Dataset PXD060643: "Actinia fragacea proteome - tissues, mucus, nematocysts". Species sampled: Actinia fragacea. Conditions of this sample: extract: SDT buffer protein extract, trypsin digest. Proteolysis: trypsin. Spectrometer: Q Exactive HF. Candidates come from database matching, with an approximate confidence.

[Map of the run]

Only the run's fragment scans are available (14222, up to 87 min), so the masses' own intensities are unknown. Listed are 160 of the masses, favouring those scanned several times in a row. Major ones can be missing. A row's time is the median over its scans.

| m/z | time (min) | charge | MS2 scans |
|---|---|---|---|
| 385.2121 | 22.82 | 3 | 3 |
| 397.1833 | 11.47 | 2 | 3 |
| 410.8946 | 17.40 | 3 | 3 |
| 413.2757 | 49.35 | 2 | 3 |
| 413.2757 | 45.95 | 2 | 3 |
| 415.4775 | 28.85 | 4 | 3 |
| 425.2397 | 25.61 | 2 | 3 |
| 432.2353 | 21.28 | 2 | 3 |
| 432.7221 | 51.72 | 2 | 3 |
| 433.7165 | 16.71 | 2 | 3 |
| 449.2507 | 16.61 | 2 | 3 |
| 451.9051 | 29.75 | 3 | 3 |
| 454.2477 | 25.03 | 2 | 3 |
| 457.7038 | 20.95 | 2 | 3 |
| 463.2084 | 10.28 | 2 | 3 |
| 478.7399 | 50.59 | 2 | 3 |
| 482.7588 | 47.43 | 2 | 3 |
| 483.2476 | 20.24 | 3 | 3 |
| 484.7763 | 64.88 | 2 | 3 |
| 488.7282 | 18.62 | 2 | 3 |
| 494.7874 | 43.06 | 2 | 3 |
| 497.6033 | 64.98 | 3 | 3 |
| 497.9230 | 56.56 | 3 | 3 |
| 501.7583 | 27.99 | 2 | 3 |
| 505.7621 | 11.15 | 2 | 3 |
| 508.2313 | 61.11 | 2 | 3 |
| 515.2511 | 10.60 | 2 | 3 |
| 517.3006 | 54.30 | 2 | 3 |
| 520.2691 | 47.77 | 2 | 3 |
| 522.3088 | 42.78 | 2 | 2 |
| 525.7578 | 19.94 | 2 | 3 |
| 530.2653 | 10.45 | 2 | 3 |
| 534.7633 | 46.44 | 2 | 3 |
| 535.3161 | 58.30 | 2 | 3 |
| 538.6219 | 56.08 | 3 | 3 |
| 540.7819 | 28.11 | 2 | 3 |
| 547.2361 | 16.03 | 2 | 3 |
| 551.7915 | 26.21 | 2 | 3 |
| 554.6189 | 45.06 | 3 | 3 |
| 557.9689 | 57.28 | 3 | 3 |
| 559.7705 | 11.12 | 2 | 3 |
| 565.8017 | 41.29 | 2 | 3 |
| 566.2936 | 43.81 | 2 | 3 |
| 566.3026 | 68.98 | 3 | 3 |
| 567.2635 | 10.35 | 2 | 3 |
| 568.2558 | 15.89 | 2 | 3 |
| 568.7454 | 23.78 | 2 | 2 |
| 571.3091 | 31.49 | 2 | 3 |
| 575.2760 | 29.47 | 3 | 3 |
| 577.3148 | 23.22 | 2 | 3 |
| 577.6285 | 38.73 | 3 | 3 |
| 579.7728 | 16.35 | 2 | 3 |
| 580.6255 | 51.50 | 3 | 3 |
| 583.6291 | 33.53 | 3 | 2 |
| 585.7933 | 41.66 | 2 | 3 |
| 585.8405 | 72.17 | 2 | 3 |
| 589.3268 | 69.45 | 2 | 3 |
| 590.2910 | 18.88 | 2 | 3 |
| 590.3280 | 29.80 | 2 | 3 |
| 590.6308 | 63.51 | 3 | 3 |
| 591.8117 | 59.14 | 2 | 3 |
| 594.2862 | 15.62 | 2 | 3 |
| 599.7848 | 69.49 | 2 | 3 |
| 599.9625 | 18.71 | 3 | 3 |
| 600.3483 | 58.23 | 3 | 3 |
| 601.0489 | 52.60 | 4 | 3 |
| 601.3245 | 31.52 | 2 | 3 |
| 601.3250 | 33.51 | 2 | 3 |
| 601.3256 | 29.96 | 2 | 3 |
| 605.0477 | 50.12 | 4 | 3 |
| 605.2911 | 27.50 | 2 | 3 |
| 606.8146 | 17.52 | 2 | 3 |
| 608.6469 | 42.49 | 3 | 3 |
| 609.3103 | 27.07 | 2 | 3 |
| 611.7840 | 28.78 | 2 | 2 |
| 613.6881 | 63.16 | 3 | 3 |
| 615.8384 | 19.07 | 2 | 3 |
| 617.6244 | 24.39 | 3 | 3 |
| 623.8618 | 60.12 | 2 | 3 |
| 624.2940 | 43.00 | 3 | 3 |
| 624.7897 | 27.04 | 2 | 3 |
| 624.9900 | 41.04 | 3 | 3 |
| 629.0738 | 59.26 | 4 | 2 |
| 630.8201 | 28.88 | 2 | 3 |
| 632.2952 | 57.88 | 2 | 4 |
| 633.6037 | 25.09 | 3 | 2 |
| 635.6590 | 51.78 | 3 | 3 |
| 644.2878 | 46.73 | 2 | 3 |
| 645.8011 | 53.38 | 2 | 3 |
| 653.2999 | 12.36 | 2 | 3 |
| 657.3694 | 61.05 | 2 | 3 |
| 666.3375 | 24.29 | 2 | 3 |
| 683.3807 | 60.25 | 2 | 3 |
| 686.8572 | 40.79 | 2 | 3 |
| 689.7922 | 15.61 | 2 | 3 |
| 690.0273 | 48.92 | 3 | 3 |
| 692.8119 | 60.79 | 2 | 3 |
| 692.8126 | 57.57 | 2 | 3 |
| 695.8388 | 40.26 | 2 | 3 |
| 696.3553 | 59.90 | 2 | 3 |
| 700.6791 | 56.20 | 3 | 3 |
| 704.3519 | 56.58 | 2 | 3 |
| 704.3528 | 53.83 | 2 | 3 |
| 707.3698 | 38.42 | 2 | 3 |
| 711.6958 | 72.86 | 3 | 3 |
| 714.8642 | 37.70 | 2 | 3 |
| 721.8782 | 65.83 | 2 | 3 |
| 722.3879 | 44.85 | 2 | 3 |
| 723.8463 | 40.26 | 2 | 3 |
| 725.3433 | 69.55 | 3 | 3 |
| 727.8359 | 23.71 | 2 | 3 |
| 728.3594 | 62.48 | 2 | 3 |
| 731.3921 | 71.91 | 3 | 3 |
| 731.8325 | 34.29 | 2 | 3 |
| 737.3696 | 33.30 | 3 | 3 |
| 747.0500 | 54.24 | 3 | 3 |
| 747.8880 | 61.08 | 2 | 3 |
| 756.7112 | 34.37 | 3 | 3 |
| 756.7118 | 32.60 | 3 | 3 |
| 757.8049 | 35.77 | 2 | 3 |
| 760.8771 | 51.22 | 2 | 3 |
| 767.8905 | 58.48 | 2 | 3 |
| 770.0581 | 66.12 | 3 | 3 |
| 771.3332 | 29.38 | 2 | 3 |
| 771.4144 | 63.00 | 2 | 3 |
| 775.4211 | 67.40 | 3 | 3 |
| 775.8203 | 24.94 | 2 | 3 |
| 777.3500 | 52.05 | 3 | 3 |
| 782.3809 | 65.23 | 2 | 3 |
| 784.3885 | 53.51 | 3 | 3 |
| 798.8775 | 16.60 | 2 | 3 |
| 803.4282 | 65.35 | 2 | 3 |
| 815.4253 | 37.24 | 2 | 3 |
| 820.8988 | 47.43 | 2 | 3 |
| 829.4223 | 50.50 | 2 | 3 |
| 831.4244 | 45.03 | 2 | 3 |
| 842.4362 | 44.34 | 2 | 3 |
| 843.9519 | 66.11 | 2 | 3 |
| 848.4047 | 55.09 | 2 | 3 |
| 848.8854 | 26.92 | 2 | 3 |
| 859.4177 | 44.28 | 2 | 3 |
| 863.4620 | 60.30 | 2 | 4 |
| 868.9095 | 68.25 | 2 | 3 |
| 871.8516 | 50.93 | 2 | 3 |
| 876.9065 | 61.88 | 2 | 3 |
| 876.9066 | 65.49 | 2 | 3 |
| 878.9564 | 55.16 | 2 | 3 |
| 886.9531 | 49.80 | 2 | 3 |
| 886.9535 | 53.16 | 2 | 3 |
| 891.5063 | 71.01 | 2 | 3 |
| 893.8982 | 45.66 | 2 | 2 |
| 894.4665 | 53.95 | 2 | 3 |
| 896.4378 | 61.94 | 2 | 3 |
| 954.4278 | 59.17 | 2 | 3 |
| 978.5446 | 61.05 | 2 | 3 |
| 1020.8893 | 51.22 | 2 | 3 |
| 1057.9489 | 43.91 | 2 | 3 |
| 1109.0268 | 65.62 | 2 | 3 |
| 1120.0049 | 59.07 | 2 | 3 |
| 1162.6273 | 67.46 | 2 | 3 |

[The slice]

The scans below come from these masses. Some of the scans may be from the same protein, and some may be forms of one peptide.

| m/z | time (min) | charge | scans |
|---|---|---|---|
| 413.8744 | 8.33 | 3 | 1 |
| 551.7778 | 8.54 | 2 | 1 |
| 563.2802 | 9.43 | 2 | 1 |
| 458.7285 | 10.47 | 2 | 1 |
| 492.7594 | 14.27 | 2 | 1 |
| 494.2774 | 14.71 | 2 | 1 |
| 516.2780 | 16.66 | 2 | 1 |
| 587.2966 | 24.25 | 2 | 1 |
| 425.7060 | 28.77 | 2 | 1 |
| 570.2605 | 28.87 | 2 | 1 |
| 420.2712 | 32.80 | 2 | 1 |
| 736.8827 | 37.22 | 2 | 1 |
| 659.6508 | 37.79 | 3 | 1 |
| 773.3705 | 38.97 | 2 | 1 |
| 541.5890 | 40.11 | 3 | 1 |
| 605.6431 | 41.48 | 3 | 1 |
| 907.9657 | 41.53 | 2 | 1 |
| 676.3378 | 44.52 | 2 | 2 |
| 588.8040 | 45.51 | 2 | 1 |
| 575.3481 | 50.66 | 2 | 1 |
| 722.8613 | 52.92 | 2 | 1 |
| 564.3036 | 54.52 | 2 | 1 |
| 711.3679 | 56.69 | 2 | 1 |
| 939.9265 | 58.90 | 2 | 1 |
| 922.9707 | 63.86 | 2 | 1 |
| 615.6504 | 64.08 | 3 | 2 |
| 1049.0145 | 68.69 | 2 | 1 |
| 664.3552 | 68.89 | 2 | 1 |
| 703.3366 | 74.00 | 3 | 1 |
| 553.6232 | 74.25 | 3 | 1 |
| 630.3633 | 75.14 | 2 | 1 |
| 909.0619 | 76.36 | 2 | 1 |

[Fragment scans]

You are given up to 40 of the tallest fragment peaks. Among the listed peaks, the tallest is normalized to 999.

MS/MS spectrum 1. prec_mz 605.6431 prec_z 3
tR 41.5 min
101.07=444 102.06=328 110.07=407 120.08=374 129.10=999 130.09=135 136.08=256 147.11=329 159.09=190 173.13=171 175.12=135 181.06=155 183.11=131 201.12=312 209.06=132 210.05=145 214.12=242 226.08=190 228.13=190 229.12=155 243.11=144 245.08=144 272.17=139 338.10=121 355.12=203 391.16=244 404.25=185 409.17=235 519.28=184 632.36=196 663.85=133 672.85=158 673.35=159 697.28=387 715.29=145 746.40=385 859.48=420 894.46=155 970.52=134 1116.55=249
Possible identities:
#1 QNEVEDLQLNLDKEK, probability 0.99
From: Myosin-10-like (LOC116307794, A0A6P8J216, Actinia tenebrosa)
Assigned peaks: [(129.10, "y1-H2O"), (101.07, "a1"), (859.48, "y7"), (697.28, "b6-H2O"), (746.40, "y6"), (147.11, "y1"), (102.06, "imm E"), (355.12, "b3-NH3"), (632.36, "y5"), (226.08, "b2-NH3"), (404.25, "y3"), (519.28, "y4"), (673.35, "y11^2+ iso1"), (672.85, "y11^2+"), (715.29, "b6"), (243.11, "b2"), (130.09, "y1-NH3"), (970.52, "y8-NH3"), (663.85, "y11-H2O^2+")]

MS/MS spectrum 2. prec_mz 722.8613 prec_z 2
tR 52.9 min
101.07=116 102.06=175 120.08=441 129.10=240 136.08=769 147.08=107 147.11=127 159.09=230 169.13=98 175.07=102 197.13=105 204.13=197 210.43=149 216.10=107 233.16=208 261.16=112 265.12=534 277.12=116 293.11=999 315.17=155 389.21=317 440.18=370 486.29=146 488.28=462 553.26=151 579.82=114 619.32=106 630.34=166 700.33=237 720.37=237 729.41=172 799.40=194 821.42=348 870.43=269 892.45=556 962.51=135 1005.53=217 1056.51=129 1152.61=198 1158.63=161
Possible identities:
#1 YEFLATTMVGQGK, probability 0.99
From: Multifunctional fusion protein (LOC116293545, A0A6P8HW32, Actinia tenebrosa)
Assigned peaks: [(293.11, "b2"), (136.08, "imm Y"), (892.45, "y9"), (265.12, "a2"), (488.28, "y5"), (120.08, "imm F"), (440.18, "b3"), (821.42, "y8"), (389.21, "y4"), (129.10, "y1-H2O"), (720.37, "y7"), (1005.53, "y10"), (233.16, "int FL-CO"), (1152.61, "y11"), (204.13, "y2"), (102.06, "imm E"), (315.17, "y3-NH3"), (553.26, "b4"), (1056.51, "b9"), (147.11, "y1"), (101.07, "imm Q"), (277.12, "int EF"), (261.16, "int FL"), (619.32, "y6")]

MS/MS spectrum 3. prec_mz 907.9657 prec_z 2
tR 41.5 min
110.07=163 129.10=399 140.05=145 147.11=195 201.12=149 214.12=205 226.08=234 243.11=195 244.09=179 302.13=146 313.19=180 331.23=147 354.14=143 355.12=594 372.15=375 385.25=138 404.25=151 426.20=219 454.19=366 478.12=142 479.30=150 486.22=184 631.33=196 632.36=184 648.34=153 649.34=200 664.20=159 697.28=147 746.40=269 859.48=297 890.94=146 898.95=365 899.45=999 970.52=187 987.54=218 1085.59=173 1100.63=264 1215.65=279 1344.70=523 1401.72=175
Same neutral mass as scan 1, at another charge and at about the same time. Recurring here: scan 1's b2, y1, y3, y5, y6 and y7.
Possible identities:
#1 QNEVEDLQLNLDKEK, probability 0.90
From: Myosin-10-like (LOC116307794, A0A6P8J216, Actinia tenebrosa)
Assigned peaks: [(899.45, "precursor-NH3^2+"), (355.12, "b3-NH3"), (1344.70, "y11"), (129.10, "y1-H2O"), (372.15, "b3"), (454.19, "b4-NH3"), (898.95, "precursor-H2O^2+"), (859.48, "y7"), (1215.65, "y10"), (746.40, "y6"), (1100.63, "y9"), (226.08, "b2-NH3"), (987.54, "y8"), (243.11, "b2"), (147.11, "y1"), (970.52, "y8-NH3"), (632.36, "y5"), (486.22, "int EDLQ"), (244.09, "int NE"), (404.25, "y3"), (697.28, "b6-H2O"), (354.14, "b3-H2O")]

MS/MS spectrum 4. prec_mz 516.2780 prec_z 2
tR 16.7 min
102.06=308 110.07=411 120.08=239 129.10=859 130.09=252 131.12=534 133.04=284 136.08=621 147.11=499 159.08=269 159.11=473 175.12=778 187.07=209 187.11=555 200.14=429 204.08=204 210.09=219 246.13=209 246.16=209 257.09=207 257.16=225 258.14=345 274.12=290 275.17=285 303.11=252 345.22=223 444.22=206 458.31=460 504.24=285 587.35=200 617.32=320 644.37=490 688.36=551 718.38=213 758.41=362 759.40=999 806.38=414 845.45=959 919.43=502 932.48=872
Possible identities:
#1 VSSNGELVAR, probability 0.99
From: alpha-amylase (LOC116304352, A0A6P8IUW2, Actinia tenebrosa)
Assigned peaks: [(845.45, "y8"), (932.48, "y9"), (175.12, "y1"), (187.11, "b2"), (644.37, "y6"), (159.11, "a2"), (458.31, "y4"), (758.41, "y7"), (102.06, "imm E"), (345.22, "y3"), (246.16, "y2"), (587.35, "y5")]

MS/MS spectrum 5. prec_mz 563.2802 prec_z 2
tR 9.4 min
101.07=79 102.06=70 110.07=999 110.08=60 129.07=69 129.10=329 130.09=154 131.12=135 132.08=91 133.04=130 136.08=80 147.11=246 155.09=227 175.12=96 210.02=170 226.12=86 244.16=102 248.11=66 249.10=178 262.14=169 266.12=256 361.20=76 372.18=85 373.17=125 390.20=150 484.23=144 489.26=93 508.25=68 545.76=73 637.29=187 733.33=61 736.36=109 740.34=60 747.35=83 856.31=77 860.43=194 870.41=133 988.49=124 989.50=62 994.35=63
Possible identities:
#1 HQLEEVQDK, probability 0.99
From: Myosin-10-like (LOC116307794, A0A6P8J216, Actinia tenebrosa)
Assigned peaks: [(110.07, "imm H"), (129.10, "y1-H2O"), (266.12, "b2"), (147.11, "y1"), (860.43, "y7"), (637.29, "b5"), (249.10, "b2-NH3"), (262.14, "y2"), (130.09, "y1-NH3"), (390.20, "y3"), (373.17, "y3-NH3"), (988.49, "y8"), (736.36, "b6"), (489.26, "y4"), (372.18, "y3-H2O"), (747.35, "y6"), (101.07, "imm Q"), (361.20, "b3-H2O"), (102.06, "imm E"), (508.25, "b4"), (248.11, "b2-H2O")]

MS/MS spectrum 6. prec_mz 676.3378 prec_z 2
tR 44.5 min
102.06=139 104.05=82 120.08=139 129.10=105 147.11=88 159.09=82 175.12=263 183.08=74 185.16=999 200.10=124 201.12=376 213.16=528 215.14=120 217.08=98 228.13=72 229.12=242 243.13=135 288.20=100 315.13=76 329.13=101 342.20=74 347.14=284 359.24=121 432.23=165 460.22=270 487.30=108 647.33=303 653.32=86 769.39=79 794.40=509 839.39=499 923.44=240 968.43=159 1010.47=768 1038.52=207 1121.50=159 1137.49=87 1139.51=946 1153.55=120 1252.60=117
Possible identities:
#1 VLESEFC[+57.0215]QAIR, probability 0.99
From: Protein lin-7 homolog (LOC116293840, A0A6P8HQ15, Actinia tenebrosa)
Assigned peaks: [(185.16, "a2"), (1139.51, "y9"), (1010.47, "y8"), (213.16, "b2"), (794.40, "y6"), (647.33, "y5"), (175.12, "y1"), (923.44, "y7"), (1121.50, "y9-H2O"), (102.06, "imm E"), (120.08, "imm F"), (243.13, "int LE"), (200.10, "int QA"), (359.24, "y3"), (215.14, "int LE-CO"), (1252.60, "y10"), (487.30, "y4"), (288.20, "y2"), (217.08, "int ES"), (342.20, "b3")]

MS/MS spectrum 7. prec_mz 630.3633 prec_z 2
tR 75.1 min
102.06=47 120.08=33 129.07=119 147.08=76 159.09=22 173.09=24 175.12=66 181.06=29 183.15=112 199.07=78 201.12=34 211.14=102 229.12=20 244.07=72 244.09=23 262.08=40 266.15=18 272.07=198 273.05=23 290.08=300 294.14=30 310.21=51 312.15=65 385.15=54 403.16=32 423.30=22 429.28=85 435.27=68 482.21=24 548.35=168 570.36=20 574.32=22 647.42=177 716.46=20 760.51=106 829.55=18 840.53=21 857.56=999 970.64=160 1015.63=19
Possible identities:
#1 EC[+57.0215]LPLVIFLR, probability 0.99
From: 40S ribosomal protein S4 (LOC116290685, A0A6P8HDA6, Actinia tenebrosa)
Assigned peaks: [(857.56, "y7"), (290.08, "b2"), (272.07, "b2-H2O"), (647.42, "y5"), (548.35, "y4"), (970.64, "y8"), (183.15, "int LP-CO"), (760.51, "y6"), (211.14, "int LP"), (429.28, "y7^2+"), (435.27, "y3"), (175.12, "y1"), (385.15, "b3-H2O"), (310.21, "int PLV"), (102.06, "a1"), (262.08, "a2"), (120.08, "imm F"), (403.16, "b3"), (482.21, "b4-H2O"), (423.30, "int LPLV"), (840.53, "y7-NH3"), (570.36, "int PLVIF")]

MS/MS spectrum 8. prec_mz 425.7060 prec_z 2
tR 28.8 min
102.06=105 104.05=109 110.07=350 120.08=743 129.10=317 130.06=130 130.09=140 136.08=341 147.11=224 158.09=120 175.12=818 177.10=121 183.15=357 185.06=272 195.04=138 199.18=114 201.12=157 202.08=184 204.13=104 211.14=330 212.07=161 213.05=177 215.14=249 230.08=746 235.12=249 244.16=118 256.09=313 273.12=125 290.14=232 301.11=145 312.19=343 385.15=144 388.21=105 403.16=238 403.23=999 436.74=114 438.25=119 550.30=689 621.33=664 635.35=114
Possible identities:
#1 NDAFDLR, probability 0.85
#2 NDAFLDR, probability 0.10
The order of two neighbouring residues is in doubt.
From: Uncharacterized protein LOC116307775 isoform X1 (LOC116307775, A0A6P8JAW8, Actinia tenebrosa)
Assigned peaks (first sequence): [(403.23, "y3"), (175.12, "y1"), (230.08, "b2"), (120.08, "imm F"), (550.30, "y4"), (621.33, "y5"), (202.08, "a2"), (213.05, "b2-NH3"), (212.07, "b2-H2O"), (301.11, "b3"), (273.12, "a3"), (158.09, "y1-NH3")]

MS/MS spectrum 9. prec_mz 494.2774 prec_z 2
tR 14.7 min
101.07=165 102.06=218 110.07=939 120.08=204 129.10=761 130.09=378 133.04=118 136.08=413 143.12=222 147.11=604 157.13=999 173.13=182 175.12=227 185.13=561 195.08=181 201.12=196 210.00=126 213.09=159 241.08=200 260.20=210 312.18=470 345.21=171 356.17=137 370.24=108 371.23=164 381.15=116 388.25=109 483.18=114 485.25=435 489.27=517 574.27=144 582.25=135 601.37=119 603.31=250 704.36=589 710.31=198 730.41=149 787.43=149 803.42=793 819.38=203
Possible identities: unassigned

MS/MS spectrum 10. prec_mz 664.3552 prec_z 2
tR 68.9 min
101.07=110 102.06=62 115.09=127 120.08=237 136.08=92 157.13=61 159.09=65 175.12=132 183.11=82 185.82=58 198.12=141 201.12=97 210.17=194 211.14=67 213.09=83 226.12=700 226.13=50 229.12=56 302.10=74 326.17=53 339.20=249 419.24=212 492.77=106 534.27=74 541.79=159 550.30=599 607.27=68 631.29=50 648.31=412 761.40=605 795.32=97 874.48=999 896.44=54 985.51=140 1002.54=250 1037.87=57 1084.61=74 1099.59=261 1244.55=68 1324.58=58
Possible identities:
#1 LDPQLLNDLMR, probability 0.99
From: Neurocalcin homolog (LOC116302486, A0A6P8IL09, Actinia tenebrosa)
Assigned peaks: [(874.48, "y7"), (226.12, "int PQ"), (761.40, "y6"), (550.30, "y9^2+"), (648.31, "y5"), (1099.59, "y9"), (1002.54, "y8"), (339.20, "int PQL"), (419.24, "y3"), (541.79, "y9-NH3^2+"), (198.12, "int PQ-CO"), (985.51, "y8-NH3"), (175.12, "y1"), (101.07, "imm Q"), (492.77, "y8-H2O^2+"), (201.12, "a2"), (213.09, "int DP"), (534.27, "y4"), (229.12, "b2"), (326.17, "b3"), (631.29, "y5-NH3")]

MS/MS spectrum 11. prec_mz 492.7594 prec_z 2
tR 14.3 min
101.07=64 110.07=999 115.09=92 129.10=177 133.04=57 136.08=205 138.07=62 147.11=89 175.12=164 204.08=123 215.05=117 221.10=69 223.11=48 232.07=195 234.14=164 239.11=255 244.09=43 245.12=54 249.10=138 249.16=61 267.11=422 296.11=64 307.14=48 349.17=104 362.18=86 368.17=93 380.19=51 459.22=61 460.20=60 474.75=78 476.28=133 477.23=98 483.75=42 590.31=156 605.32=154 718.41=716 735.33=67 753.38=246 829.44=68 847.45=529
Possible identities:
#1 HELETLSR, probability 0.95
From: Myosin-10-like (LOC116307794, A0A6P8J216, Actinia tenebrosa)
Assigned peaks: [(110.07, "imm H"), (718.41, "y6"), (847.45, "y7"), (267.11, "b2"), (239.11, "a2"), (175.12, "y1"), (605.32, "y5"), (249.10, "b2-H2O"), (476.28, "y4"), (829.44, "y7-H2O"), (245.12, "y2-NH3"), (380.19, "b3"), (483.75, "precursor-H2O^2+")]

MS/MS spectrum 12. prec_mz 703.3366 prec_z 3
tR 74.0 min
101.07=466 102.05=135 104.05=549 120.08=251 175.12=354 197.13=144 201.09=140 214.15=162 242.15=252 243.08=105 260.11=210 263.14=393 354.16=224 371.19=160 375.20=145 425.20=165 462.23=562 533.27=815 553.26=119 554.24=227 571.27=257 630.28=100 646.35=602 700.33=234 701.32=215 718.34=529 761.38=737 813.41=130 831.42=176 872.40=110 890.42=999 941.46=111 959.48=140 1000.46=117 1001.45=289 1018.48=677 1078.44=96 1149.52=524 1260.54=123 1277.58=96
Possible identities:
#1 QLEAEFLQMQEDLASAER, probability 0.99
From: Myosin-10-like (LOC116307794, A0A6P8J216, Actinia tenebrosa)
Assigned peaks: [(890.42, "y8"), (533.27, "y5"), (761.38, "y7"), (1018.48, "y9"), (646.35, "y6"), (462.23, "y4"), (104.05, "imm M"), (718.34, "b6"), (1149.52, "y10"), (101.07, "a1"), (175.12, "y1"), (1001.45, "y9-NH3"), (571.27, "b5"), (242.15, "b2"), (120.08, "imm F"), (700.33, "b6-H2O"), (554.24, "b5-NH3"), (354.16, "b3-NH3"), (701.32, "b6-NH3"), (260.11, "int QM"), (831.42, "b7"), (425.20, "b4-NH3"), (214.15, "a2"), (371.19, "b3"), (375.20, "y3"), (201.09, "int EA"), (959.48, "b8"), (102.05, "imm E"), (813.41, "b7-H2O"), (1260.54, "y11-NH3"), (553.26, "b5-H2O"), (1000.46, "y9-H2O"), (941.46, "b8-H2O"), (872.40, "y8-H2O"), (630.28, "y11-H2O^2+"), (1277.58, "y11")]

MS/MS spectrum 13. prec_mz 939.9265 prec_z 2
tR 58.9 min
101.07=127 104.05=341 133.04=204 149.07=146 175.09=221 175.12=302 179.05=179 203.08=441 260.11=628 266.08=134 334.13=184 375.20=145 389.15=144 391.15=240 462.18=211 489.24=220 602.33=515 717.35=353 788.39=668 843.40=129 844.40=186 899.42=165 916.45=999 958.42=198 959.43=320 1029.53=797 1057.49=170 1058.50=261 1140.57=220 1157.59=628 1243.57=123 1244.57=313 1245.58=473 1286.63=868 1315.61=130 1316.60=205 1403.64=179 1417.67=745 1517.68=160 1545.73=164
Possible identities:
#1 AMMQMEQLQADLNAER, probability 0.99
From: Myosin-10-like (LOC116307794, A0A6P8J216, Actinia tenebrosa)
Assigned peaks: [(916.45, "y8"), (1286.63, "y11"), (1029.53, "y9"), (1417.67, "y12"), (788.39, "y7"), (1157.59, "y10"), (260.11, "int MQ"), (602.33, "y5"), (203.08, "b2"), (717.35, "y6"), (104.05, "imm M"), (175.12, "y1"), (391.15, "int MMQ"), (175.09, "a2"), (1140.57, "y10-NH3"), (489.24, "y4"), (462.18, "b4"), (334.13, "b3"), (899.42, "y8-NH3"), (1545.73, "y13"), (375.20, "y3"), (389.15, "int QME"), (101.07, "imm Q")]

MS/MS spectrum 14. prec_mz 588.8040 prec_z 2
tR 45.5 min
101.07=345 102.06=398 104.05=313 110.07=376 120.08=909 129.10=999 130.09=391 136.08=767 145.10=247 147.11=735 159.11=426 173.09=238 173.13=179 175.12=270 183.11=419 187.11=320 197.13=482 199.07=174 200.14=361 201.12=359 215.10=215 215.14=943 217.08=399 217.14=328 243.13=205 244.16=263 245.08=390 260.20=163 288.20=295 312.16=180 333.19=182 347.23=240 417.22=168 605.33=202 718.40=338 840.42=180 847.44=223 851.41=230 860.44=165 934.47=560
Possible identities:
#1 ELSEELESLK, probability 0.99
From: Myosin-10-like (LOC116307794, A0A6P8J216, Actinia tenebrosa)
Assigned peaks: [(129.10, "y1-H2O"), (215.14, "a2"), (147.11, "y1"), (934.47, "y8"), (102.06, "a1"), (130.09, "y1-NH3"), (718.40, "y6"), (347.23, "y3"), (847.44, "y7"), (243.13, "b2"), (312.16, "b3-H2O"), (260.20, "y2")]

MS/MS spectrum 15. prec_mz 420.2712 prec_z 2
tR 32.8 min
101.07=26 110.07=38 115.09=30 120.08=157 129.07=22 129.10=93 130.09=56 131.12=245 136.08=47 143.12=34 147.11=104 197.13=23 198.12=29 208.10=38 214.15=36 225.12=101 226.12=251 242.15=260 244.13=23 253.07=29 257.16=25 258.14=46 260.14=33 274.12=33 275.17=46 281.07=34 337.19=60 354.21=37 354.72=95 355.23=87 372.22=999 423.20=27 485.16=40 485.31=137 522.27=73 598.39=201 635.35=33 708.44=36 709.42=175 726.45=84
Possible identities:
#1 LAGIIGPAK, probability 0.90
#2 LAGIIPGAK, probability 0.10
The order of two neighbouring residues is in doubt.
From: Nuclear pore membrane glycoprotein 210-like (LOC116290837, A0A6P8HDP3, Actinia tenebrosa)
Assigned peaks (first sequence): [(372.22, "y4"), (242.15, "b3"), (226.12, "int GPA"), (598.39, "y6"), (709.42, "y8-NH3"), (485.31, "y5"), (147.11, "y1"), (129.10, "y1-H2O"), (355.23, "b4"), (726.45, "y8"), (130.09, "y1-NH3"), (354.21, "y4-H2O"), (214.15, "a3"), (101.07, "int AG-CO"), (129.07, "int AG")]

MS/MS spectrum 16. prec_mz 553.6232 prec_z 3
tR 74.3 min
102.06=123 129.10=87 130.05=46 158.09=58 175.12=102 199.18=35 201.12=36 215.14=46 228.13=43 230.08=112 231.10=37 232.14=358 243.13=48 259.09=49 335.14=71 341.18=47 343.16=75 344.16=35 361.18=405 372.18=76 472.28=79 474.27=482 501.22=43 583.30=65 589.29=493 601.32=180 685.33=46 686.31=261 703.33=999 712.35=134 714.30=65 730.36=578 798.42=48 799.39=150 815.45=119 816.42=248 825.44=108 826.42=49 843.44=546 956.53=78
Possible identities:
#1 KTELEELLNDLEGR, probability 0.99
From: Myosin-10-like (LOC116307794, A0A6P8J216, Actinia tenebrosa)
Assigned peaks: [(703.33, "y6"), (730.36, "b6"), (843.44, "b7"), (589.29, "y5"), (474.27, "y4"), (361.18, "y3"), (232.14, "y2"), (686.31, "y6-NH3"), (816.42, "y7"), (601.32, "b5"), (799.39, "y7-NH3"), (712.35, "b6-H2O"), (102.06, "imm E"), (815.45, "a7"), (230.08, "int ND"), (825.44, "b7-H2O"), (175.12, "y1"), (472.28, "b4"), (956.53, "b8"), (372.18, "int ELE"), (343.16, "int LND"), (583.30, "b5-H2O"), (158.09, "y1-NH3"), (826.42, "b7-NH3"), (259.09, "int EE"), (243.13, "int EL"), (341.18, "b3-H2O"), (215.14, "int EL-CO"), (685.33, "y6-H2O"), (228.13, "int LN"), (501.22, "int ELEE"), (231.10, "int TE"), (344.16, "y3-NH3")]

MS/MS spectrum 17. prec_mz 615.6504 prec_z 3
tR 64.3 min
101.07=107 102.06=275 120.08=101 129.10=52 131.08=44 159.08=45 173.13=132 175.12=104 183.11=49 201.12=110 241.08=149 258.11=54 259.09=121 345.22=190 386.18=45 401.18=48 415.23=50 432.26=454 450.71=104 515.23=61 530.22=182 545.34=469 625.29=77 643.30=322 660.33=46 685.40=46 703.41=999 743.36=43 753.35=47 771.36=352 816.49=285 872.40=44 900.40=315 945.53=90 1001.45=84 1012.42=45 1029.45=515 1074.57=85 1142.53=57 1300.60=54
Possible identities:
#1 ERDELQEELSAISGLR, probability 0.99
From: Myosin-10-like (LOC116307794, A0A6P8J216, Actinia tenebrosa)
Assigned peaks: [(703.41, "y7"), (1029.45, "b8"), (545.34, "y5"), (432.26, "y4"), (771.36, "b6"), (643.30, "b5"), (900.40, "b7"), (816.49, "y8"), (102.06, "a1"), (345.22, "y3"), (530.22, "b4"), (241.08, "int EE-H2O"), (173.13, "int LS-CO"), (259.09, "int EE"), (201.12, "int LS"), (101.07, "imm Q"), (450.71, "b7^2+"), (175.12, "y1"), (945.53, "y9"), (1074.57, "y10"), (1001.45, "a8"), (625.29, "b5-H2O"), (515.23, "b8^2+"), (1142.53, "b9"), (258.11, "int QE"), (1300.60, "b11"), (415.23, "y4-NH3"), (183.11, "int LS-H2O"), (401.18, "b3"), (753.35, "b6-H2O"), (685.40, "y7-H2O"), (159.08, "int SA"), (386.18, "b6^2+"), (1012.42, "b8-NH3"), (872.40, "a7"), (131.08, "int SA-CO"), (743.36, "a6")]

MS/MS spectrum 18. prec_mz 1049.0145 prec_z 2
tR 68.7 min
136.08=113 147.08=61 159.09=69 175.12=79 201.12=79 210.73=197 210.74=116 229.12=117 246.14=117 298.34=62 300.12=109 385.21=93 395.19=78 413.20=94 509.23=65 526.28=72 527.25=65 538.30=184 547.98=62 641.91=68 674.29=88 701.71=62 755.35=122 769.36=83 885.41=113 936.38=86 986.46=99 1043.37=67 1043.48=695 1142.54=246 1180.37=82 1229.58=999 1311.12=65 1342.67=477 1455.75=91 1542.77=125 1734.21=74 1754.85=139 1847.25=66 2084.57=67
Possible identities:
#1 VENPDSLISVGTMTDSLYR, probability 0.99
From: Stress response protein nst1-like (LOC116306919, A0A6P8J0C4, Actinia tenebrosa)
Assigned peaks: [(1229.58, "y11"), (1043.48, "y9"), (1342.67, "y12"), (1142.54, "y10"), (538.30, "y4"), (1754.85, "y16"), (1542.77, "y14"), (755.35, "b7"), (229.12, "b2"), (885.41, "y7"), (136.08, "imm Y"), (300.12, "int PDS"), (986.46, "y8"), (413.20, "int PDSL"), (1455.75, "y13"), (201.12, "a2"), (175.12, "y1")]

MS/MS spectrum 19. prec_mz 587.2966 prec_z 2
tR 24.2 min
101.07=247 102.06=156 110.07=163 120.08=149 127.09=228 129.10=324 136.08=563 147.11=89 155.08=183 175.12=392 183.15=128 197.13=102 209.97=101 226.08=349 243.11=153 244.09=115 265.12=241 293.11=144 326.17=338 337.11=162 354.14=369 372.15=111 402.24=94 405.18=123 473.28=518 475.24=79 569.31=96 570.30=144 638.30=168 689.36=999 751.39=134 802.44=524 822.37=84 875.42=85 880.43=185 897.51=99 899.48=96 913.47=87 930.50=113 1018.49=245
Possible identities:
#1 ENQLTDANIR, probability 0.99
From: Myosin-10-like (LOC116307794, A0A6P8J216, Actinia tenebrosa)
Assigned peaks: [(689.36, "y6"), (802.44, "y7"), (473.28, "y4"), (175.12, "y1"), (354.14, "b3-H2O"), (226.08, "b2-H2O"), (101.07, "imm Q"), (102.06, "a1"), (243.11, "int NQ"), (570.30, "y5-H2O"), (244.09, "b2"), (930.50, "y8"), (372.15, "b3"), (402.24, "y3"), (913.47, "y8-NH3")]

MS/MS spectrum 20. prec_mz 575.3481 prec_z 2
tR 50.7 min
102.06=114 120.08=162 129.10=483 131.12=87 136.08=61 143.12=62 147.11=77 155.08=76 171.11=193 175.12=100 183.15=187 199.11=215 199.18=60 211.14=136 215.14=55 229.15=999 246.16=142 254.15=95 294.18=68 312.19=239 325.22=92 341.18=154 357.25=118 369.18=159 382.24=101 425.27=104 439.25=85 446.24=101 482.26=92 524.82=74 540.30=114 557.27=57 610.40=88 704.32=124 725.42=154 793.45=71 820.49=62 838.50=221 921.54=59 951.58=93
Possible identities:
#1 TPILDGPVKPL, probability 0.99
From: Beta-galactosidase (LOC116296428, A0A6P8HY59, Actinia tenebrosa)
Assigned peaks: [(229.15, "y2"), (312.19, "b3"), (838.50, "y8"), (199.11, "b2"), (171.11, "a2"), (369.18, "int DGPV"), (725.42, "y7"), (211.14, "y2-H2O"), (357.25, "y3"), (540.30, "b5"), (425.27, "b4"), (382.24, "int GPVK"), (254.15, "int GPV"), (951.58, "y9"), (325.22, "int PVK"), (439.25, "int PILD"), (155.08, "int GP"), (524.82, "y10^2+"), (793.45, "b8"), (294.18, "b3-H2O"), (820.49, "y8-H2O"), (921.54, "b9")]

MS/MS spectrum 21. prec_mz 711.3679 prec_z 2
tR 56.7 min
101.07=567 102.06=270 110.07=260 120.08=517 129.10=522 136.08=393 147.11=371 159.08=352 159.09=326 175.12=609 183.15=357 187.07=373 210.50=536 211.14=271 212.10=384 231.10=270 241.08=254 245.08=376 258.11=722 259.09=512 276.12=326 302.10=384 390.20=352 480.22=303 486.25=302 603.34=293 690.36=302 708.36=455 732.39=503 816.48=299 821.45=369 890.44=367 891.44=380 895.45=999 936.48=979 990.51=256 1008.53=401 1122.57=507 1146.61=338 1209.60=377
Possible identities:
#1 TELLHNIDPLQE, probability 0.85
#2 other, probability 0.15
From: Arylsulfatase B-like (LOC116291801, A0A6P8HQF9, Actinia tenebrosa)
Assigned peaks: [(936.48, "b8"), (258.11, "y2-H2O"), (101.07, "imm Q"), (259.09, "y2-NH3"), (708.36, "b6"), (821.45, "b7"), (1146.61, "b10"), (276.12, "y2"), (480.22, "int HNID"), (486.25, "y4"), (690.36, "b6-H2O"), (102.06, "imm E"), (231.10, "b2"), (110.07, "imm H")]

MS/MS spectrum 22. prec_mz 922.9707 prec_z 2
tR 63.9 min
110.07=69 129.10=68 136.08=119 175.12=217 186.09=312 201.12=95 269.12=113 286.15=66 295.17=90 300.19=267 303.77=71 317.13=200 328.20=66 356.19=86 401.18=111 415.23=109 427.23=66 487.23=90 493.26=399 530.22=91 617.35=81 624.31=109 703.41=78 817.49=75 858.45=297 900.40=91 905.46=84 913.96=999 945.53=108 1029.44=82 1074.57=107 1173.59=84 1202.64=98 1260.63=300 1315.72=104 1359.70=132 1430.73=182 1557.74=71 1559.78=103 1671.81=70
The same neutral mass as scan 17, at another charge and at about the same time. The peaks in common include that scan's b3, b4, b7, b8, y1, y7, y9 and y10.
Possible identities:
#1 ERDELQEELSAISGLR, probability 0.99
From: Myosin-10-like (LOC116307794, A0A6P8J216, Actinia tenebrosa)
Assigned peaks: [(913.96, "precursor-H2O^2+"), (858.45, "y15^2+"), (175.12, "y1"), (269.12, "b2-NH3"), (401.18, "b3"), (415.23, "y4-NH3"), (945.53, "y9"), (1074.57, "y10"), (1315.72, "y12"), (1559.78, "y14"), (1202.64, "y11"), (201.12, "int LS"), (900.40, "b7"), (530.22, "b4"), (1029.44, "b8"), (703.41, "y7"), (1557.74, "b14"), (286.15, "b2"), (328.20, "y3-NH3")]

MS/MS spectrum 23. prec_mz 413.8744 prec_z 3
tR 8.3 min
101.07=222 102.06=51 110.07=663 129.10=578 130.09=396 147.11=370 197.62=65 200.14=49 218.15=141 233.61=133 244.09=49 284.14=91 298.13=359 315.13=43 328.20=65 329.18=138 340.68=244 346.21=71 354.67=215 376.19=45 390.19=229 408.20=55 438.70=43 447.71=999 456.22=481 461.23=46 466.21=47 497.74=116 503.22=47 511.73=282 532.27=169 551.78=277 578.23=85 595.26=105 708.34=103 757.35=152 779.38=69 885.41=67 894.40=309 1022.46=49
Possible identities:
#1 HGRDEIADQAK, probability 0.99
From: Myosin-10-like (LOC116307794, A0A6P8J216, Actinia tenebrosa)
Assigned peaks: [(447.71, "b8^2+"), (110.07, "imm H"), (129.10, "y1-H2O"), (130.09, "y1-NH3"), (147.11, "y1"), (298.13, "b5^2+"), (894.40, "b8"), (511.73, "b9^2+"), (551.78, "y10^2+"), (390.19, "b7^2+"), (101.07, "imm Q"), (354.67, "b6^2+"), (532.27, "y5"), (218.15, "y2"), (329.18, "y3-NH3"), (233.61, "b4^2+"), (595.26, "b5"), (708.34, "b6"), (578.23, "b5-NH3"), (346.21, "y3"), (779.38, "b7"), (328.20, "y3-H2O"), (408.20, "precursor-NH3^3+"), (102.06, "imm E"), (200.14, "y2-H2O"), (244.09, "int DQ"), (1022.46, "b9"), (466.21, "b4"), (503.22, "b9-NH3^2+"), (461.23, "y4"), (438.70, "b8-H2O^2+"), (315.13, "int ADQ")]

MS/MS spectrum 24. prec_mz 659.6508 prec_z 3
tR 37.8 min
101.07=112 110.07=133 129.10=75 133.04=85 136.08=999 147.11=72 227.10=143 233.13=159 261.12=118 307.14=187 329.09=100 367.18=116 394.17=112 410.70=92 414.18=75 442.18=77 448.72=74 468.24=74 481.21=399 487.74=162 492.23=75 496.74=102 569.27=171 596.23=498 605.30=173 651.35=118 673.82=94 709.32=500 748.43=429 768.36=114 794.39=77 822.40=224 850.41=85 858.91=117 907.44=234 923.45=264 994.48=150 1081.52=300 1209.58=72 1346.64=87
Possible identities:
#1 YPELQHQSATLLDSSC[+57.0215]K, probability 0.75
#2 other, probability 0.25
Assigned peaks: [(136.08, "imm Y"), (709.32, "y6"), (596.23, "y5"), (481.21, "y4"), (1081.52, "y10"), (923.45, "y8"), (907.44, "y16^2+"), (822.40, "y7"), (307.14, "y2"), (605.30, "y16^3+"), (569.27, "b10-H2O^2+"), (233.13, "a2"), (994.48, "y9"), (227.10, "int PE"), (110.07, "imm H"), (261.12, "b2"), (858.91, "y15^2+"), (768.36, "b6"), (394.17, "y3"), (101.07, "imm Q"), (673.82, "y12^2+"), (1346.64, "y12"), (133.04, "imm C(cam)"), (850.41, "y15-NH3^2+"), (794.39, "y14^2+"), (492.23, "b8^2+"), (129.10, "y1-H2O"), (468.24, "int PELQ"), (448.72, "b7^2+"), (1209.58, "y11"), (147.11, "y1")]

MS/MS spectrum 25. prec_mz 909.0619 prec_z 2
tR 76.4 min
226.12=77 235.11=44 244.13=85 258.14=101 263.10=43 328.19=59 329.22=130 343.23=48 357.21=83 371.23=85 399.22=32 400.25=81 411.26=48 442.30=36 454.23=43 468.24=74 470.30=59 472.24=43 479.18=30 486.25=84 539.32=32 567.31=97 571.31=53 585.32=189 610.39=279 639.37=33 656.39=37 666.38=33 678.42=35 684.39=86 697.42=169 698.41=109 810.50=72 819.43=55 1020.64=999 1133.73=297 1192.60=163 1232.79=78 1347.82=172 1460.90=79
Possible identities:
#1 VSGLLDVLPILSPLGPVK, probability 0.99
From: Beta-galactosidase (LOC116296428, A0A6P8HY59, Actinia tenebrosa)
Assigned peaks: [(1020.64, "y10"), (1133.73, "y11"), (610.39, "y6"), (585.32, "b6"), (1347.82, "y13"), (697.42, "y7"), (329.22, "a4"), (258.14, "int SGL"), (567.31, "b6-H2O"), (684.39, "b7"), (371.23, "int SGLL"), (244.13, "b3"), (357.21, "b4"), (400.25, "y4"), (1460.90, "y14"), (1232.79, "y12"), (226.12, "b3-H2O"), (810.50, "y8"), (328.19, "int LDV"), (470.30, "b5"), (411.26, "int PILS"), (343.23, "y3"), (656.39, "a7"), (442.30, "a5"), (666.38, "b7-H2O"), (399.22, "int GLLD")]

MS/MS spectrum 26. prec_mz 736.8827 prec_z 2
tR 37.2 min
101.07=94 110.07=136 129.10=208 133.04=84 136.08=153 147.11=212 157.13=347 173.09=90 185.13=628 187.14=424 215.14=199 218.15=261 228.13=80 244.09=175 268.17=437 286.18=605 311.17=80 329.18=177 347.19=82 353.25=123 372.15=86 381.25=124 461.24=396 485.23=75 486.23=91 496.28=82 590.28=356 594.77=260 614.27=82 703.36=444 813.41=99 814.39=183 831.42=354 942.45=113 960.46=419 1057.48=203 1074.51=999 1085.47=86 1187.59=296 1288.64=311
Possible identities:
#1 LATLNEQLENEAK, probability 0.99
From: Myosin-10-like (LOC116307794, A0A6P8J216, Actinia tenebrosa)
Assigned peaks: [(1074.51, "y9"), (185.13, "b2"), (286.18, "b3"), (703.36, "y6"), (268.17, "b3-H2O"), (187.14, "int TL-CO"), (960.46, "y8"), (461.24, "y4"), (590.28, "y5"), (831.42, "y7"), (157.13, "a2"), (1288.64, "y11"), (1187.59, "y10"), (218.15, "y2"), (147.11, "y1"), (129.10, "y1-H2O"), (1057.48, "y9-NH3"), (215.14, "int TL"), (814.39, "y7-NH3"), (329.18, "y3-H2O"), (244.09, "int NE"), (381.25, "b4-H2O"), (942.45, "y8-H2O"), (813.41, "y7-H2O"), (101.07, "imm Q"), (173.09, "int AT"), (372.15, "int NEQ"), (496.28, "b5-NH3"), (347.19, "y3"), (228.13, "int LN"), (485.23, "int LNEQ")]

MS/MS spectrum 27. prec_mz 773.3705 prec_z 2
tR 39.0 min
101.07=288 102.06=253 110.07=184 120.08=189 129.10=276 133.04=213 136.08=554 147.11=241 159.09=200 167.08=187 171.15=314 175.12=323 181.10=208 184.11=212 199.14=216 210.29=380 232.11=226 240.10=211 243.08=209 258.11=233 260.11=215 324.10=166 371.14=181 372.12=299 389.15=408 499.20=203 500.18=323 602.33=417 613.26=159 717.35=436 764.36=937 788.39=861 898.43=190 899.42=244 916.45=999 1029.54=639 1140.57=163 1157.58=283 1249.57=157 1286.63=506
Relative to scan 13, the neutral mass is about 333.11 Da lighter. The peaks in common include scan 13's y1, y5, y6, y7, y8, y9, y10 and y11.
Possible identities:
#1 QMEQLQADLNAER, probability 0.99
From: Myosin-10-like (LOC116307794, A0A6P8J216, Actinia tenebrosa)
Assigned peaks: [(916.45, "y8"), (764.36, "precursor-H2O^2+"), (788.39, "y7"), (1029.54, "y9"), (1286.63, "y11"), (717.35, "y6"), (602.33, "y5"), (389.15, "b3"), (175.12, "y1"), (500.18, "b4-NH3"), (372.12, "b3-NH3"), (101.07, "a1"), (1157.58, "y10"), (102.06, "imm E"), (899.42, "y8-NH3"), (258.11, "int EQ"), (232.11, "a2"), (260.11, "b2"), (240.10, "int EQ-H2O"), (243.08, "b2-NH3"), (499.20, "b4-H2O"), (898.43, "y8-H2O"), (371.14, "b3-H2O"), (1140.57, "y10-NH3"), (613.26, "b5-NH3")]

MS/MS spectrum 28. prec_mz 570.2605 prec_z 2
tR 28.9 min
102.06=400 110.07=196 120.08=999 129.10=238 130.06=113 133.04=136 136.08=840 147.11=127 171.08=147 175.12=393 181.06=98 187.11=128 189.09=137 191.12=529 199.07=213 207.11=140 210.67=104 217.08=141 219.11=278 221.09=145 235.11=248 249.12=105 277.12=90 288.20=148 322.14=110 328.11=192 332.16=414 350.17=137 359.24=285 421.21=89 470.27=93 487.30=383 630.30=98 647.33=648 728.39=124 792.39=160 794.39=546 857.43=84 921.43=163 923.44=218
Compared with scan 6, this peptide measures about 212.15 Da lighter. The peaks in common include that scan's y1, y2, y3, y4, y5, y6 and y7.
Possible identities:
#1 ESEFC[+57.0215]QAIR, probability 0.99
From: Protein lin-7 homolog (LOC116293840, A0A6P8HQ15, Actinia tenebrosa)
Assigned peaks: [(120.08, "imm F"), (647.33, "y5"), (794.39, "y6"), (102.06, "a1"), (175.12, "y1"), (487.30, "y4"), (359.24, "y3"), (923.44, "y7"), (199.07, "b2-H2O"), (328.11, "b3-H2O"), (288.20, "y2"), (217.08, "b2"), (189.09, "a2"), (133.04, "imm C(cam)"), (249.12, "int EF-CO"), (630.30, "y5-NH3"), (470.27, "y4-NH3"), (277.12, "int EF")]

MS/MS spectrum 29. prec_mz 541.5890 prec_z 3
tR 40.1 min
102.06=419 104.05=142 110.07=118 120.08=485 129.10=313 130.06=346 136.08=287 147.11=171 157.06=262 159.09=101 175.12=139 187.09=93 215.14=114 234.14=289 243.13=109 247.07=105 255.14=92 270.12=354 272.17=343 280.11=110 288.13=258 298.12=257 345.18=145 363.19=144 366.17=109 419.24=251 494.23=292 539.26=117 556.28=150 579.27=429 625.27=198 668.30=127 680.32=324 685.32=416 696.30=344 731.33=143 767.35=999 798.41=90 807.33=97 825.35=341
Possible identities:
#1 KNAQNELEAMMESK, probability 0.99
From: Myosin-10-like (LOC116307794, A0A6P8J216, Actinia tenebrosa)
Assigned peaks: [(102.06, "imm E"), (685.32, "b6"), (696.30, "y6"), (825.35, "y7"), (129.10, "y1-H2O"), (494.23, "y4"), (234.14, "y2"), (625.27, "y5"), (147.11, "y1"), (556.28, "b5"), (345.18, "y3-H2O"), (363.19, "y3"), (104.05, "imm M"), (668.30, "b6-NH3"), (539.26, "b5-NH3"), (807.33, "y7-H2O"), (798.41, "b7")]

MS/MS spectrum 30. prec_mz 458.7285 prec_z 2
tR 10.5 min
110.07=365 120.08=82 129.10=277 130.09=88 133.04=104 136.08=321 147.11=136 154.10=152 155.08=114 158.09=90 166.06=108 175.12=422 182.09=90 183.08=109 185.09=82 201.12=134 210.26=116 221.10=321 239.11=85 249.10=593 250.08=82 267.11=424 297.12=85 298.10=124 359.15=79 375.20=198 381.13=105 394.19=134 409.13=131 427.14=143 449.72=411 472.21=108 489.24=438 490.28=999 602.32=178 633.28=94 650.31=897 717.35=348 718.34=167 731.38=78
Against scan 27, the neutral mass is about 629.28 Da lighter. The peaks in common include that scan's y1, y5 and y6.
Possible identities:
#1 QADLNAER, probability 0.99
From: Myosin-10-like (LOC116307794, A0A6P8J216, Actinia tenebrosa)
Assigned peaks: [(489.24, "y4"), (175.12, "y1"), (449.72, "precursor-H2O^2+"), (717.35, "y6"), (375.20, "y3"), (602.32, "y5"), (183.08, "b2-NH3"), (472.21, "y4-NH3"), (182.09, "b2-H2O"), (158.09, "y1-NH3"), (297.12, "b3-H2O")]

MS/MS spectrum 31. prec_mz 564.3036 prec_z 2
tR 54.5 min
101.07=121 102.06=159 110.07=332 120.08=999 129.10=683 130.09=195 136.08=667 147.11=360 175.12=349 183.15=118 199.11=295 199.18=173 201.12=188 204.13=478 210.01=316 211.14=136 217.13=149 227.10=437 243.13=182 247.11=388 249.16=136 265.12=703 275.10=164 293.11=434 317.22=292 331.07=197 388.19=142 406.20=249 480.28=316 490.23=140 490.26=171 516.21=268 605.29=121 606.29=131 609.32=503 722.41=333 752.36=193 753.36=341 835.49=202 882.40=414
Possible identities:
#1 EYLIEYIGK, probability 0.99
From: Uncharacterized protein LOC116296574 isoform X2 (LOC116296574, A0A6P8I647, Actinia tenebrosa)
Assigned peaks: [(265.12, "a2"), (129.10, "y1-H2O"), (136.08, "imm Y"), (609.32, "y5"), (204.13, "y2"), (293.11, "b2"), (147.11, "y1"), (722.41, "y6"), (480.28, "y4"), (317.22, "y3"), (406.20, "b3"), (835.49, "y7"), (130.09, "y1-NH3"), (243.13, "int IE"), (275.10, "b2-H2O"), (102.06, "a1"), (388.19, "b3-H2O")]

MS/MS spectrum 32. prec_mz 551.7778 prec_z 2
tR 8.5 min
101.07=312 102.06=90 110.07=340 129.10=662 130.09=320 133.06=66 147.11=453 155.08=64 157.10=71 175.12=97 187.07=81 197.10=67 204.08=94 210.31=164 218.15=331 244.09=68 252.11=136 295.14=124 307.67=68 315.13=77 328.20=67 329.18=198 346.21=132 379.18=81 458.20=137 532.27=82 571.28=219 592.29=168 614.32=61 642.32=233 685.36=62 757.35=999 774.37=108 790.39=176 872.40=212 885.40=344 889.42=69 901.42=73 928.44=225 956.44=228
Against scan 23, this peptide measures about 137.06 Da lighter. The peaks in common include that scan's y1, y2, y3 and y5. Moved by the same mass, divided by the ion's charge: that scan's b5 to 458.20 (b4 here), b6 to 571.28 (b5 here), b7 to 642.32 (b6 here), b8 to 757.35 (b7 here), b8^2+ to 379.18 (b7^2+ here).
Possible identities:
#1 GRDEIADQAK, probability 0.99
From: Myosin-10-like (LOC116307794, A0A6P8J216, Actinia tenebrosa)
Assigned peaks: [(757.35, "b7"), (129.10, "y1-H2O"), (147.11, "y1"), (885.40, "b8"), (218.15, "y2"), (130.09, "y1-NH3"), (101.07, "imm Q"), (642.32, "b6"), (956.44, "b9"), (928.44, "a9"), (571.28, "b5"), (872.40, "y8-NH3"), (329.18, "y3-NH3"), (458.20, "b4"), (346.21, "y3"), (102.06, "imm E"), (532.27, "y5"), (379.18, "b7^2+"), (187.07, "int AD"), (315.13, "int ADQ"), (889.42, "y8"), (244.09, "int DQ"), (328.20, "y3-H2O"), (197.10, "b2-NH3"), (614.32, "a6")]

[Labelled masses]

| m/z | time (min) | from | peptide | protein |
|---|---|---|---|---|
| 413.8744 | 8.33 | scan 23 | HGRDEIADQAK | Myosin-10-like (A0A6P8J216) |
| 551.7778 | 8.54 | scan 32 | GRDEIADQAK | Myosin-10-like (A0A6P8J216) |
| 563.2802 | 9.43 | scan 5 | HQLEEVQDK | Myosin-10-like (A0A6P8J216) |
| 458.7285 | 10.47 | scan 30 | QADLNAER | Myosin-10-like (A0A6P8J216) |
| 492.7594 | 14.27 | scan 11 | HELETLSR | Myosin-10-like (A0A6P8J216) |
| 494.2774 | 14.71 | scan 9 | unlabelled | - |
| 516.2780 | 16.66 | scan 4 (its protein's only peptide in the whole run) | VSSNGELVAR | alpha-amylase (A0A6P8IUW2) (rests on one peptide) |
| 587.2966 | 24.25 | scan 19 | ENQLTDANIR | Myosin-10-like (A0A6P8J216) |
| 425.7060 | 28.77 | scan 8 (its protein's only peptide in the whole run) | NDAFDLR | Uncharacterized protein LOC116307775 isoform X1 (A0A6P8JAW8) (rests on one peptide) |
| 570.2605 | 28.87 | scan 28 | ESEFC[+57.0215]QAIR | Protein lin-7 homolog (A0A6P8HQ15) |
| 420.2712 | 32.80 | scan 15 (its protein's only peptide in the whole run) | LAGIIGPAK | Nuclear pore membrane glycoprotein 210-like (A0A6P8HDP3) (rests on one peptide) |
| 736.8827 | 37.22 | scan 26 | LATLNEQLENEAK | Myosin-10-like (A0A6P8J216) |
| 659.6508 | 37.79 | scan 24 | YPELQHQSATLLDSSC[+57.0215]K (uncertain) | - |
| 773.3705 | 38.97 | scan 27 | QMEQLQADLNAER | Myosin-10-like (A0A6P8J216) |
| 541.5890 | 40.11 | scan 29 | KNAQNELEAMMESK | Myosin-10-like (A0A6P8J216) |
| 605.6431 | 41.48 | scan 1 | QNEVEDLQLNLDKEK | Myosin-10-like (A0A6P8J216) |
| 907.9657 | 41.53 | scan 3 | QNEVEDLQLNLDKEK | Myosin-10-like (A0A6P8J216) |
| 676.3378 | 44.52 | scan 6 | VLESEFC[+57.0215]QAIR | Protein lin-7 homolog (A0A6P8HQ15) |
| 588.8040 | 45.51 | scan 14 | ELSEELESLK | Myosin-10-like (A0A6P8J216) |
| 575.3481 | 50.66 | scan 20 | TPILDGPVKPL | Beta-galactosidase (A0A6P8HY59) |
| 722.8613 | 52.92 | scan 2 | YEFLATTMVGQGK | Multifunctional fusion protein (A0A6P8HW32) |
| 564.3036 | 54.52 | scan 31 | EYLIEYIGK | Uncharacterized protein LOC116296574 isoform X2 (A0A6P8I647) |
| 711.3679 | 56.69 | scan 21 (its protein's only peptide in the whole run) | TELLHNIDPLQE | Arylsulfatase B-like (A0A6P8HQF9) (rests on one peptide) |
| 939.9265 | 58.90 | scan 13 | AMMQMEQLQADLNAER | Myosin-10-like (A0A6P8J216) |
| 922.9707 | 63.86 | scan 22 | ERDELQEELSAISGLR | Myosin-10-like (A0A6P8J216) |
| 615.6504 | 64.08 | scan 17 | ERDELQEELSAISGLR | Myosin-10-like (A0A6P8J216) |
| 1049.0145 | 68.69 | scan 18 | VENPDSLISVGTMTDSLYR | Stress response protein nst1-like (A0A6P8J0C4) |
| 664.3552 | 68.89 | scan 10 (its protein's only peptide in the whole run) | LDPQLLNDLMR | Neurocalcin homolog (A0A6P8IL09) (rests on one peptide) |
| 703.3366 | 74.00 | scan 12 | QLEAEFLQMQEDLASAER | Myosin-10-like (A0A6P8J216) |
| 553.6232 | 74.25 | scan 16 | KTELEELLNDLEGR | Myosin-10-like (A0A6P8J216) |
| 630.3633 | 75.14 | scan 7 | EC[+57.0215]LPLVIFLR | 40S ribosomal protein S4 (A0A6P8HDA6) |
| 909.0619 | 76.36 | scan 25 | VSGLLDVLPILSPLGPVK | Beta-galactosidase (A0A6P8HY59) |

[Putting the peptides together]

- Scans 1, 3, 5, 11, 12, 13, 14, 16, 17, 19, 22, 23, 26, 27, 29, 30 and 32: 15 peptides of Myosin-10-like (LOC116307794, A0A6P8J216, Actinia tenebrosa). These scans cover residues 905-918, 1131-1140, 1246-1255, 1414-1428, 1478-1486, 1495-1508, 1654-1664, 1672-1689, 1697-1712, 1750-1765, 1790-1797 and 1811-1823 of its 1961 residues.
- Scans 6 and 28: 2 peptides of Protein lin-7 homolog (LOC116293840, A0A6P8HQ15, Actinia tenebrosa). These scans cover residues 73-83 of its 226 residues.
- Scans 20 and 25: 2 peptides of Beta-galactosidase (LOC116296428, A0A6P8HY59, Actinia tenebrosa). These scans cover residues 384-401 and 630-640 of its 688 residues.